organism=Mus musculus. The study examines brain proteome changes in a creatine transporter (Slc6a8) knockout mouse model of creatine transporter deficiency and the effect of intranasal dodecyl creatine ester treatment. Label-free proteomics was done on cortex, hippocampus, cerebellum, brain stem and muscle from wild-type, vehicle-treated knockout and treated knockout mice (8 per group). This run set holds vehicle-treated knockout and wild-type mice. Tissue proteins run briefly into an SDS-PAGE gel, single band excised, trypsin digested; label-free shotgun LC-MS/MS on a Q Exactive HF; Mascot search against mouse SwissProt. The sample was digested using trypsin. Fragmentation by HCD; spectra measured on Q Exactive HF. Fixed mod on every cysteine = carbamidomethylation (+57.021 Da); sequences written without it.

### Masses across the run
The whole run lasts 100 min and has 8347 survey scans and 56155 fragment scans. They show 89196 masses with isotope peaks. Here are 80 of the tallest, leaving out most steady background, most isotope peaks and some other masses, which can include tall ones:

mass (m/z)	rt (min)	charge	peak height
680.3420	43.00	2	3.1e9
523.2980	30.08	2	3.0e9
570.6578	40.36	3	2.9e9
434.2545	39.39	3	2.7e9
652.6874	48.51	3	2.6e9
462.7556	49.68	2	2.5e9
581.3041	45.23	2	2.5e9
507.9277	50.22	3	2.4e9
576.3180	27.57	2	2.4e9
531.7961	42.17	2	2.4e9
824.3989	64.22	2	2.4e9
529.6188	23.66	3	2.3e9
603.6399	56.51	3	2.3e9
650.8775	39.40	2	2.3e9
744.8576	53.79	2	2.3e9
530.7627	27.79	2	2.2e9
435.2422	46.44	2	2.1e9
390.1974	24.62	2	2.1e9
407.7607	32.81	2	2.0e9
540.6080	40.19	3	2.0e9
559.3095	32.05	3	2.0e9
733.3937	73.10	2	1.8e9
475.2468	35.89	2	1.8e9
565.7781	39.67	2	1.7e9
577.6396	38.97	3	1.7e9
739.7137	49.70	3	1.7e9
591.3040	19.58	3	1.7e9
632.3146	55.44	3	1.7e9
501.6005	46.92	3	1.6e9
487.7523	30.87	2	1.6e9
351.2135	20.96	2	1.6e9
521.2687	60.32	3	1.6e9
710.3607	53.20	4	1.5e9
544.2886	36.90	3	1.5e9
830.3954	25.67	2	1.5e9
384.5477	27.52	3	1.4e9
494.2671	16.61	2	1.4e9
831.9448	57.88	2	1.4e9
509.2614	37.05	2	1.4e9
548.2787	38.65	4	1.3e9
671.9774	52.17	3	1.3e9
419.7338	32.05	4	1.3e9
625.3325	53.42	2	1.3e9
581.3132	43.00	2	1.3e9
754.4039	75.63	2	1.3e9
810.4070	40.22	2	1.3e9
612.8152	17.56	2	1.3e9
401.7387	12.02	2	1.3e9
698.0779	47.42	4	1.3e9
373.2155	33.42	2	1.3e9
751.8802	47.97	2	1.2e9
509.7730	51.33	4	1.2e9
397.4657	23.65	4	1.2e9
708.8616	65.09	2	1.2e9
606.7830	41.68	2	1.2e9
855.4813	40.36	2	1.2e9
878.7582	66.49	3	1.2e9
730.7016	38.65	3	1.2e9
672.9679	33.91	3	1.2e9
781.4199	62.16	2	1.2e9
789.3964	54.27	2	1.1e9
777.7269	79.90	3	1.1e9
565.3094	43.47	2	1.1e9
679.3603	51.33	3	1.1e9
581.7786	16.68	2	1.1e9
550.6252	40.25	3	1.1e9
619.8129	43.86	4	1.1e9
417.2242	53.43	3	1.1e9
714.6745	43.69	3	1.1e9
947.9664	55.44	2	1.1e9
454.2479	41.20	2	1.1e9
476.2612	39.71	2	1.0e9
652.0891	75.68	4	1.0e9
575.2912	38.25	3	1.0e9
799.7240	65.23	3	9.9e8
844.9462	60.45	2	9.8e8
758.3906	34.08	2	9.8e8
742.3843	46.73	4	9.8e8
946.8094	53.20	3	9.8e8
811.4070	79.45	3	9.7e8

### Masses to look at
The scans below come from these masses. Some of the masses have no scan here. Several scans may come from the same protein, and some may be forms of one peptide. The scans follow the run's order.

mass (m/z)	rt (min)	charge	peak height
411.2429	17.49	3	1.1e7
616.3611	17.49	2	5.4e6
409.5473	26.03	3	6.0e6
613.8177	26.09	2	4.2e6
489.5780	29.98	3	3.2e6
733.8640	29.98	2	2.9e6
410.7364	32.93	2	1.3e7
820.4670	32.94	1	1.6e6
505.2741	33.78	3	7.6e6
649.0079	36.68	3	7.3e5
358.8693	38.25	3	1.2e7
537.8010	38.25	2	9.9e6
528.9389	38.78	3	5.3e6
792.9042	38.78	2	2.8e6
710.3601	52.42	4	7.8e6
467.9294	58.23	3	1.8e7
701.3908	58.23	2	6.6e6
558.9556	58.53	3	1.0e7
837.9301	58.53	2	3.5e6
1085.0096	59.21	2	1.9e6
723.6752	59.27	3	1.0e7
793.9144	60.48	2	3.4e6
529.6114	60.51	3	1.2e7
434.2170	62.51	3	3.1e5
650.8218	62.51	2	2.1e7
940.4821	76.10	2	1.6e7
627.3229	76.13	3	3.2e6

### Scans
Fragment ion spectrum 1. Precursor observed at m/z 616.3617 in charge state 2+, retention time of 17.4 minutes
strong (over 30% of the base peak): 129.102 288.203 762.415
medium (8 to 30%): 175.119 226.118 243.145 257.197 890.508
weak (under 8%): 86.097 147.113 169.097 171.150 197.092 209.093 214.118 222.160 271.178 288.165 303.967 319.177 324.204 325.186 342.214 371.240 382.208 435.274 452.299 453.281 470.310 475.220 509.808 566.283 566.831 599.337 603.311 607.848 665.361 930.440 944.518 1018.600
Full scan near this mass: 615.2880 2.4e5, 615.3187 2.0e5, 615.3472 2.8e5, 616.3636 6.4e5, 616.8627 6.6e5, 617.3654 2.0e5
Interpreted peaks: y1 +R (175.119) | y2 +L (288.203) | y5 +VYD (665.361) | y6 +P (762.415) | y7 +K (890.508) | y8 +K (1018.600) | y8^2+ (509.808) | y9^2+ +N (566.831) | b2 +VN (214.118) | b3 +K (342.214) | b4 +K (470.310) | b8 (944.518) | y2-17 (271.178) | b2-17 (197.092) | b3-18 (324.204) | b3-17 (325.186) | b4-18 (452.299) | b4-17 (453.281) | precursor-17^2+ (607.848) | int(NK) (243.145) | int(KK) (257.197) | int(NKK) (371.240) | int(PVYD) (475.220) | L/I immonium (86.097)
Peptide call: VNKKPVYDLR
Conf.: near certain, 99%

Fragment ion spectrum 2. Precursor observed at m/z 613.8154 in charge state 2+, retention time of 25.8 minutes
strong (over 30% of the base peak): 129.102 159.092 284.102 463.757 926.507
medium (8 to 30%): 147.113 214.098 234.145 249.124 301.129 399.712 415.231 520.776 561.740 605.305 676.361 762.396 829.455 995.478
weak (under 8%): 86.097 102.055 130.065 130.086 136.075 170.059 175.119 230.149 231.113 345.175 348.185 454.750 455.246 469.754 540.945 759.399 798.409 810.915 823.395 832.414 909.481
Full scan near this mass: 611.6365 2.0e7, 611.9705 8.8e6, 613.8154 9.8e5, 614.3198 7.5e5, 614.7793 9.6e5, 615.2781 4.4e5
Interpreted peaks: y1 +K (147.113) | y2 +S (234.145) | y4 +GG (348.185) | y8 (829.455) | y8^2+ (415.231) | y9 +P (926.507) | y9^2+ (463.757) | y10^2+ +N (520.776) | b2 +WN (301.129) | y1-18 (129.102) | y1-17 (130.086) | y9-17 (909.481) | y9-18^2+ (454.750) | y9-17^2+ (455.246) | b2-17 (284.102) | precursor-17^2+ (605.305) | L/I immonium (86.097) | W immonium (159.092)
Peptide call: WNPPLRDGGSK
Conf.: near certain, 99%

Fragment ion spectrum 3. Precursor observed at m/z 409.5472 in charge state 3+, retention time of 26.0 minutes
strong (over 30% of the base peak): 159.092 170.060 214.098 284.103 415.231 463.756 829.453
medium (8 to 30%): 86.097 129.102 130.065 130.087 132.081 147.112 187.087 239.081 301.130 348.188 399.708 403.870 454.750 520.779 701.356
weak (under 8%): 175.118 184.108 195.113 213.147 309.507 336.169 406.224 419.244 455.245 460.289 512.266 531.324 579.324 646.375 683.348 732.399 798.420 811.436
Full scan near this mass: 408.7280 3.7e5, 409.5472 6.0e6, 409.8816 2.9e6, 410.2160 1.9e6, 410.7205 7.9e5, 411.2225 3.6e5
The same neutral mass as scan 2, in a different charge state and at about the same time. Recurring here: scan 2's b2, y1, y4, y8, y8^2+, y9^2+ and y10^2+.
Interpreted peaks: y1 +K (147.112) | y4 +GGS (348.188) | y7 +LRD (732.399) | y8 +P (829.453) | y8^2+ (415.231) | y9^2+ +P (463.756) | y9^3+ (309.507) | y10^2+ +N (520.779) | b2 +WN (301.130) | y1-18 (129.102) | y1-17 (130.087) | y8-18 (811.436) | y8-18^2+ (406.224) | y9-18^2+ (454.750) | y9-17^2+ (455.245) | y10-17^2+ (512.266) | b2-17 (284.103) | precursor-17^3+ (403.870) | int(PP) (195.113) | int(PPLRD) (579.324) | L/I immonium (86.097) | W immonium (159.092)
Peptide call: WNPPLRDGGSK
Conf.: near certain, 99%

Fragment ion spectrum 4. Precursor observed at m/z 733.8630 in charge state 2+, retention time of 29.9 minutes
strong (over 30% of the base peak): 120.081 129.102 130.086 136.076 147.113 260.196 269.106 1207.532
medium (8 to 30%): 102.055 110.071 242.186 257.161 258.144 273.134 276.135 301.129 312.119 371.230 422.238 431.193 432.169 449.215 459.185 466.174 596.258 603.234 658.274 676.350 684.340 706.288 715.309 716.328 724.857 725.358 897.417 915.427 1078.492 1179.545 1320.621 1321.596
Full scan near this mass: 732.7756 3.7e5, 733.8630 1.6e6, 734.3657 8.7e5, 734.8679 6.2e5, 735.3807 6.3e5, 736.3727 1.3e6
Interpreted peaks: y1 +K (147.113) | y2 +L (260.196) | y8^2+ (449.215) | y12^2+ (676.350) | b6 (684.340) | b9 +SGS (915.427) | b10 +Y (1078.492) | b11 +E (1207.532) | b12 +L (1320.621) | y1-18 (129.102) | y1-17 (130.086) | y2-18 (242.186) | y3-18 (371.230) | precursor-18^2+ (724.857) | precursor-17^2+ (725.358) | E immonium (102.055) | Y immonium (136.076)
Peptide call: DANRLNSGSYELK
Conf.: near certain, 99%

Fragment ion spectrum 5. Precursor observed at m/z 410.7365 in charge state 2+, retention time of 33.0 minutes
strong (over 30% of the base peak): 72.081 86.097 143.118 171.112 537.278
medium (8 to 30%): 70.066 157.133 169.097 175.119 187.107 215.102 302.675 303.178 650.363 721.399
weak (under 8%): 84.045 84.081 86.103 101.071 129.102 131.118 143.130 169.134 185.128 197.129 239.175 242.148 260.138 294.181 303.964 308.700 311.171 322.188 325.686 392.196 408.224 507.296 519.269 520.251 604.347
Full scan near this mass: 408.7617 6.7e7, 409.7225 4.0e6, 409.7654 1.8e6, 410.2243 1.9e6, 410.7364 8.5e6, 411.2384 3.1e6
Interpreted peaks: y1 +R (175.119) | y2 +F (322.188) | y4 +QS (537.278) | y5 +I (650.363) | y5^2+ (325.686) | y6 +A (721.399) | b2 +VA (171.112) | y3-17 (392.196) | y4-18 (519.269) | y4-17 (520.251) | y4-18^2+ (260.138) | a2 (143.118) | int(AI-28) (157.133) | int(AI) (185.128) | V immonium (72.081) | Q-17 immonium (84.045) | L/I immonium (86.097) | Q immonium (101.071)
Peptide call: VAIQSFR
Conf.: near certain, 99%

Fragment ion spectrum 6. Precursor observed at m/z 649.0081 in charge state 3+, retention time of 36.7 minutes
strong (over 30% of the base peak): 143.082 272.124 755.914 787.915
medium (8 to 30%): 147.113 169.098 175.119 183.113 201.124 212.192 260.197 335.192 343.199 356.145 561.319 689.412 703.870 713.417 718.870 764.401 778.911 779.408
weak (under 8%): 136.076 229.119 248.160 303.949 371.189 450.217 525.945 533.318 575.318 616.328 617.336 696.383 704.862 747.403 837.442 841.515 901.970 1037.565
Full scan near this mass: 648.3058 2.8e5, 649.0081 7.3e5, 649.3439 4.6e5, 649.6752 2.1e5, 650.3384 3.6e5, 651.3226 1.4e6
Interpreted peaks: y1 +K (147.113) | y2 +T (248.160) | y3 +S (335.192) | y4 +D (450.217) | y12^2+ (703.870) | y14^2+ +PA (787.915) | y15^2+ +V (837.442) | y16^2+ +E (901.970) | b2 +AA (143.082) | b3 +E (272.124) | b4 +V (371.189) | y14-64^2+ (755.914) | y14-18^2+ (778.911) | y14-17^2+ (779.408) | a4 (343.199) | int(PA) (169.098) | int(LS-18) (183.113) | int(LS) (201.124) | int(EV) (229.119)
Peptide call: AAEVPAPIRDLSM(+15.99)KDSTK
Conf.: very likely, 90%

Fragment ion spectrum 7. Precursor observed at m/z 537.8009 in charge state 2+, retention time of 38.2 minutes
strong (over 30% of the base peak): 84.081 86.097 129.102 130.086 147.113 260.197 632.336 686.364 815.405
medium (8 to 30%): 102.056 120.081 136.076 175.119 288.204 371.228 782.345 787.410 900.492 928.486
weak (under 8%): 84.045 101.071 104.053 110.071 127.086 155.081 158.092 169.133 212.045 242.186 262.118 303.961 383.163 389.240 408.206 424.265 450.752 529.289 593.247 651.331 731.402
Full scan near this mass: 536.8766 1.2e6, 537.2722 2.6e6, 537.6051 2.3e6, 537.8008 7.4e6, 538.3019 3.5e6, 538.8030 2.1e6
Interpreted peaks: y1 +K (147.113) | y2 +I (260.197) | y3 +E (389.240) | y5 +FD (651.331) | b2 +GP (155.081) | b4 +IR (424.265) | b6 +FD (686.364) | b7 +E (815.405) | b7^2+ (408.206) | b8 +I (928.486) | y1-18 (129.102) | y1-17 (130.086) | y2-18 (242.186) | y3-18 (371.228) | a2 (127.086) | a7 (787.410) | a8 (900.492) | precursor-17^2+ (529.289) | E-18 immonium (84.045) | K-17 immonium (84.081) | L/I immonium (86.097) | E immonium (102.056) | F immonium (120.081)
Peptide call: GPIRFDEIK
Conf.: near certain, 99%

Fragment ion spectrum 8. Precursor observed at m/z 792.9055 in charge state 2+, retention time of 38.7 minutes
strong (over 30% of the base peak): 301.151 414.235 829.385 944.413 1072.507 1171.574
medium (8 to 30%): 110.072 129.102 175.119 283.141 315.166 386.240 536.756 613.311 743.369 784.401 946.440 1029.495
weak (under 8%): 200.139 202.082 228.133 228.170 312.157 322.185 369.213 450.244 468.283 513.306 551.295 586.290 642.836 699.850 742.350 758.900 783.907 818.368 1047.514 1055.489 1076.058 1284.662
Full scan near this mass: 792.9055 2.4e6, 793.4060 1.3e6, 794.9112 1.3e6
Interpreted peaks: y1 +R (175.119) | y2 +F (322.185) | y3 +Q (450.244) | y4 +Y (613.311) | y5 +E (742.350) | y6 +S (829.385) | y7 +D (944.413) | y8 +K (1072.507) | y8^2+ (536.756) | y9 +V (1171.574) | y9^2+ (586.290) | y10 +L (1284.662) | y10^2+ (642.836) | y11^2+ +N (699.850) | y12^2+ +S (743.369) | b3 +VSN (301.151) | b4 +L (414.235) | b5 +V (513.306) | y8-17 (1055.489) | b3-18 (283.141) | a4 (386.240) | precursor-18^2+ (783.907) | precursor-17^2+ (784.401) | int(NL-28) (200.139) | int(SN) (202.082) | int(NL) (228.133) | int(VK) (228.170) | int(SNL) (315.166)
Peptide call: VSNLVKDSEYQFR
Conf.: near certain, 99%

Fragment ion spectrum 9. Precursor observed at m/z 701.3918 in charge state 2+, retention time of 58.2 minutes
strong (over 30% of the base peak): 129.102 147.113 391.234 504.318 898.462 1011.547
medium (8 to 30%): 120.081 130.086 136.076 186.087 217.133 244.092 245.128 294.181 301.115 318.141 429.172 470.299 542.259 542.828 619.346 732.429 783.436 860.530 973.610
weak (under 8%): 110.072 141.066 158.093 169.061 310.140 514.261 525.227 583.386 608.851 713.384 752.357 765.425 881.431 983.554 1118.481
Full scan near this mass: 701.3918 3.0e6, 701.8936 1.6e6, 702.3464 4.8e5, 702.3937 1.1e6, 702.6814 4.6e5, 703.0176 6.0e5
Interpreted peaks: y1 +K (147.113) | y2 +F (294.181) | y3 +P (391.234) | y4 +I (504.318) | y5 +D (619.346) | y6 +I (732.429) | y7 +K (860.530) | y8 +L (973.610) | y10^2+ +DQ (608.851) | b2 +AN (186.087) | b3 +D (301.115) | b4 +Q (429.172) | b5 +L (542.259) | b7 +KI (783.436) | b8 +D (898.462) | b9 +I (1011.547) | y1-18 (129.102) | y1-17 (130.086) | y9-17^2+ (542.828) | b2-17 (169.061) | b5-17 (525.227) | b7-18 (765.425) | b8-17 (881.431) | a2 (158.093) | a5 (514.261) | a9 (983.554) | int(PF-28) (217.133) | int(DQ) (244.092) | int(PF) (245.128) | int(LKID) (470.299) | F immonium (120.081)
Peptide call: ANDQLKIDIPFK
Conf.: near certain, 99%

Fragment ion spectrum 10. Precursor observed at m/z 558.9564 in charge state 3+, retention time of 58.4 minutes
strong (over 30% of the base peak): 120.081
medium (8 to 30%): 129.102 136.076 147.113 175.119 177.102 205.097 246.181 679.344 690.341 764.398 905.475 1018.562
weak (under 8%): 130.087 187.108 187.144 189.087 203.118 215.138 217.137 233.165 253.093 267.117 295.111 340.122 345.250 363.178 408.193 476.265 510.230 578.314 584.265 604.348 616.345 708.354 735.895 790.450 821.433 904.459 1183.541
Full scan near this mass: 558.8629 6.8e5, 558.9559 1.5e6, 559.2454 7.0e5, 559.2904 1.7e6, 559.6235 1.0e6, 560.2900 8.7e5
Interpreted peaks: y1 +K (147.113) | y2 +V (246.181) | y3 +V (345.250) | y5 +CV (604.348) | y7 +SV (790.450) | y8 +D (905.475) | y9 +I (1018.562) | y10^2+ +H (578.314) | y12^2+ +SD (679.344) | y14^2+ +GI (764.398) | b2 +FG (205.097) | y1-18 (129.102) | y1-17 (130.087) | a2 (177.102) | int(SV) (187.108) | int(DH) (253.093) | F immonium (120.081)
Peptide call: FGISDHIDSVCVVVK
Conf.: near certain, 99%

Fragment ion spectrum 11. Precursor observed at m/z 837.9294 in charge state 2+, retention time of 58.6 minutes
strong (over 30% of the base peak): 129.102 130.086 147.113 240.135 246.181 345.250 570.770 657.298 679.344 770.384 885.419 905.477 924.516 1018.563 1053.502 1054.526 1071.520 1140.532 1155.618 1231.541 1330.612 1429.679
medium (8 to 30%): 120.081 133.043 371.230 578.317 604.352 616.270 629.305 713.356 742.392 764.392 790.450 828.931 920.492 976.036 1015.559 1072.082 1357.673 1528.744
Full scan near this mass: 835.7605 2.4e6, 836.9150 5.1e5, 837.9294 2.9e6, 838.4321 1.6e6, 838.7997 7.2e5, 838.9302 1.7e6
The same neutral mass as scan 10, in a different charge state and at about the same time. Shared peaks include scan 10's y3, y5, y7, y8, y9, y10^2+, y12^2+ and y14^2+.
Interpreted peaks: y1 +K (147.113) | y2 +V (246.181) | y3 +V (345.250) | y5 +CV (604.352) | y7 +SV (790.450) | y8 +D (905.477) | y9 +I (1018.563) | y10 +H (1155.618) | y10^2+ (578.317) | y12 +SD (1357.673) | y12^2+ (679.344) | y14^2+ +GI (764.392) | b6 (657.298) | b7 +I (770.384) | b8 +D (885.419) | b10 +SV (1071.520) | b11 +C (1231.541) | b11^2+ (616.270) | b12 +V (1330.612) | b13 +V (1429.679) | b14 +V (1528.744) | y1-18 (129.102) | y1-17 (130.086) | b10-18 (1053.502) | a6 (629.305) | a7 (742.392) | precursor-18^2+ (828.931) | F immonium (120.081) | C(cam) immonium (133.043)
Peptide call: FGISDHIDSVCVVVK
Conf.: near certain, 99%

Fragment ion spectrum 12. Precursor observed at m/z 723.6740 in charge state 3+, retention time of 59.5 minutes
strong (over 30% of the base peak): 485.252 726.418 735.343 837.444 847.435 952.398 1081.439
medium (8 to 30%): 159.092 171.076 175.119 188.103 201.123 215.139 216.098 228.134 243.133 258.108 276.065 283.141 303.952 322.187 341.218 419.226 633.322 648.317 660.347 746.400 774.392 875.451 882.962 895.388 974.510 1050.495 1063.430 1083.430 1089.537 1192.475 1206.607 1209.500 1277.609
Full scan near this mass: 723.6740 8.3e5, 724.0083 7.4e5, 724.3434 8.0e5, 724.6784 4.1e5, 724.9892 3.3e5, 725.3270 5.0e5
Interpreted peaks: y1 +R (175.119) | y2 +F (322.187) | y3 +Y (485.252) | y3^2+ (243.133) | y4 +Y (648.317) | y5 +S (735.343) | y6 +C (895.388) | y7 +G (952.398) | y8 +E (1081.439) | y9 +Q (1209.500) | b2 +NT (216.098) | b7 (847.435) | y8-18 (1063.430) | y9-17 (1192.475) | a2 (188.103) | int(NL) (228.134) | int(QE) (258.108)
Peptide call: NTFKIENLQEGCSYYFR
Conf.: near certain, 99%

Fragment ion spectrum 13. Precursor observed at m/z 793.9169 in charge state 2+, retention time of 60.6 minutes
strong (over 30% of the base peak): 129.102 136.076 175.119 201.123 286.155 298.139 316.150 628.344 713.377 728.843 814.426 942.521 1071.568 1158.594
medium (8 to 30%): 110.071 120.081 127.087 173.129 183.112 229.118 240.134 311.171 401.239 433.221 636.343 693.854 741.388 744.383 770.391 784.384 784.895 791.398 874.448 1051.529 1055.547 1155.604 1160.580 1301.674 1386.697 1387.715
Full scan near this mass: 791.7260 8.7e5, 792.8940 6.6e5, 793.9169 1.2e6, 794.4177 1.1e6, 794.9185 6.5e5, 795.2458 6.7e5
Interpreted peaks: y1 +R (175.119) | y5 (713.377) | y6 +T (814.426) | y7 +K (942.521) | y8 +E (1071.568) | y9 +S (1158.594) | y10^2+ +L (636.343) | y11 +D (1386.697) | y11^2+ (693.854) | y12^2+ +T (744.383) | b2 +VT (201.123) | b3 +D (316.150) | b8 (874.448) | b2-18 (183.112) | b3-18 (298.139) | a2 (173.129) | int(DL) (229.118) | F immonium (120.081)
Peptide call: VTDLSEKTPFFFR
Conf.: near certain, 99%

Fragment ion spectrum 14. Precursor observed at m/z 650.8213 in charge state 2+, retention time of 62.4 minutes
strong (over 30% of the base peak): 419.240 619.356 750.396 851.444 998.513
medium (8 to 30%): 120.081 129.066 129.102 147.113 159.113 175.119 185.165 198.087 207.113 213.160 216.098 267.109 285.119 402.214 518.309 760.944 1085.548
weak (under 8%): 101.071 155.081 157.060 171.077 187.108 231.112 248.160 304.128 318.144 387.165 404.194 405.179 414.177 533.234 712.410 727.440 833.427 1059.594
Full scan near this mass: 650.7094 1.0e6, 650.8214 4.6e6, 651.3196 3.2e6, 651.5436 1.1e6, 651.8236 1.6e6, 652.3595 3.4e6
Interpreted peaks: y1 +R (175.119) | y3 +PF (419.240) | y4 +V (518.309) | y5 +T (619.356) | y6 +M (750.396) | y7 +T (851.444) | y8 +F (998.513) | y9 +S (1085.548) | b2 +AG (129.066) | b3 +S (216.098) | y3-17 (402.214) | y7-18 (833.427) | b3-18 (198.087) | b4-18 (285.119) | b6-18 (533.234) | a2 (101.071) | F immonium (120.081)
Peptide call: AGSSFTMTVPFR
Conf.: near certain, 99%

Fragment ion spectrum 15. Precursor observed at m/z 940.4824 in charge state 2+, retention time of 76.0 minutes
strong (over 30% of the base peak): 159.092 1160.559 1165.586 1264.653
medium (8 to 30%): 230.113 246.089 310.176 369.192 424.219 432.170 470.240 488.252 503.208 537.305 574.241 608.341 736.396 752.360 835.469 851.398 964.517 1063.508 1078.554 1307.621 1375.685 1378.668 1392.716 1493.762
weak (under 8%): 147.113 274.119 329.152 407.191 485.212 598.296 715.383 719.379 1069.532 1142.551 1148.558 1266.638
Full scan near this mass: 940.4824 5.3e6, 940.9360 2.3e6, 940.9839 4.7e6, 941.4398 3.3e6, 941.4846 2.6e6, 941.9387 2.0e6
Interpreted peaks: y1 +K (147.113) | y2 +Y (310.176) | y3 +N (424.219) | y4 +L (537.305) | y5 +A (608.341) | y6 +Q (736.396) | y7 +V (835.469) | y8 +E (964.517) | y9 +N (1078.554) | y10 +S (1165.586) | y11 +V (1264.653) | y12 +Q (1392.716) | y13 +T (1493.762) | b4 (488.252) | b6 +QV (715.383) | y3-17 (407.191) | y6-17 (719.379) | y10-17 (1148.558) | y12-17 (1375.685) | b3-18 (369.192) | b4-18 (470.240) | b5-18 (598.296) | int(TQ) (230.113) | int(SW) (274.119) | W immonium (159.092)
Peptide call: LSWTQVSNEVQALNYK
Conf.: near certain, 99%
Probably mixed in: NMWAAFPPDVGGNVDYK (2+, m/z 940.93): b2 (246.089) | b3 (432.170) | b4 (503.208) | b5 (574.241) | y7 (752.360) | y10 (1063.508) | y11 (1160.559) | y12 (1307.621) | y13 (1378.668)

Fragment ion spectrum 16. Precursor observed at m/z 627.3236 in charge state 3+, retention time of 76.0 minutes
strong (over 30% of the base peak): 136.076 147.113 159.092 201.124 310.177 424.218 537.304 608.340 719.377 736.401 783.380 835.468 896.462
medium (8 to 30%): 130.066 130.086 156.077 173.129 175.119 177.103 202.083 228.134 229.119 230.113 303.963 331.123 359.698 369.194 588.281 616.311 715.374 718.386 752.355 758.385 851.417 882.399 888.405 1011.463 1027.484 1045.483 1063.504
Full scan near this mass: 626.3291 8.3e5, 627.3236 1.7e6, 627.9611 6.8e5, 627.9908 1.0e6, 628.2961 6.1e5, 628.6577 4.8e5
Same neutral mass as scan 15, at another charge and at about the same time. Recurring here: that scan's b6, y1, y2, y3, y4, y5, y6 and y7.
Interpreted peaks: y1 +K (147.113) | y2 +Y (310.177) | y3 +N (424.218) | y4 +L (537.304) | y5 +A (608.340) | y6 +Q (736.401) | y7 +V (835.468) | b2 +LS (201.124) | b5 +WTQ (616.311) | b6 +V (715.374) | y1-17 (130.086) | y6-17 (719.377) | b3-18 (369.194) | b9-18 (1027.484) | a2 (173.129) | int(SN) (202.083) | int(QV) (228.134) | int(EV) (229.119) | int(TQ) (230.113) | int(SNE) (331.123) | Y immonium (136.076) | W immonium (159.092)
Peptide call: LSWTQVSNEVQALNYK
Conf.: near certain, 99%

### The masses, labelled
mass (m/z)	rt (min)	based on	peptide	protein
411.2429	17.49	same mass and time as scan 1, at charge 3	VNKKPVYDLR	Ttn
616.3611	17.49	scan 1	VNKKPVYDLR	Ttn
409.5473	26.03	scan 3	WNPPLRDGGSK	Ttn
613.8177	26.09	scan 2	WNPPLRDGGSK	Ttn
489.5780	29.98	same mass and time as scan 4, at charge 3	DANRLNSGSYELK	Ttn
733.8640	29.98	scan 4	DANRLNSGSYELK	Ttn
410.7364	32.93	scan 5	VAIQSFR	Ttn
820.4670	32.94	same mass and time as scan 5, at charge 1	VAIQSFR	Ttn
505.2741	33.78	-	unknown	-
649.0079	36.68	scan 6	AAEVPAPIRDLSM(+15.99)KDSTK	Ttn
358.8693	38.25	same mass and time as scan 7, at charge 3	GPIRFDEIK	Ttn
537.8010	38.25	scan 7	GPIRFDEIK	Ttn
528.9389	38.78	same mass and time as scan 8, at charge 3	VSNLVKDSEYQFR	Ttn
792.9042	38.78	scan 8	VSNLVKDSEYQFR	Ttn
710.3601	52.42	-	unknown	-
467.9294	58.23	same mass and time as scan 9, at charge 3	ANDQLKIDIPFK	Ttn
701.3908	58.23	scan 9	ANDQLKIDIPFK	Ttn
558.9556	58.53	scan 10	FGISDHIDSVCVVVK	Ttn
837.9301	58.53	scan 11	FGISDHIDSVCVVVK	Ttn
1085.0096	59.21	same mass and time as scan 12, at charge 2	NTFKIENLQEGCSYYFR	Ttn
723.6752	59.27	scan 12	NTFKIENLQEGCSYYFR	Ttn
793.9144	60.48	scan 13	VTDLSEKTPFFFR	Ttn
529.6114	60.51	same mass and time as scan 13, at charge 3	VTDLSEKTPFFFR	Ttn
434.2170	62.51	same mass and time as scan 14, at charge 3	AGSSFTMTVPFR	Ttn
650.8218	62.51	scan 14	AGSSFTMTVPFR	Ttn
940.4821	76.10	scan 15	LSWTQVSNEVQALNYK	Ttn
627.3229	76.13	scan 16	LSWTQVSNEVQALNYK	Ttn

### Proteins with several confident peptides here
- Scans 1, 2, 3, 4, 5, 6, 7, 8, 9, 10, 11, 12, 13, 14, 15 and 16: 13 peptides of Titin (Ttn, A2ASS6). These scans cover residues 26636-26651, 27044-27060, 27197-27208, 27821-27830, 27921-27927, 27989-28000, 28439-28453, 28723-28735, 29215-29227, 29248-29265, 29451-29459, 29507-29519 and 29664-29674 of its 35213 residues.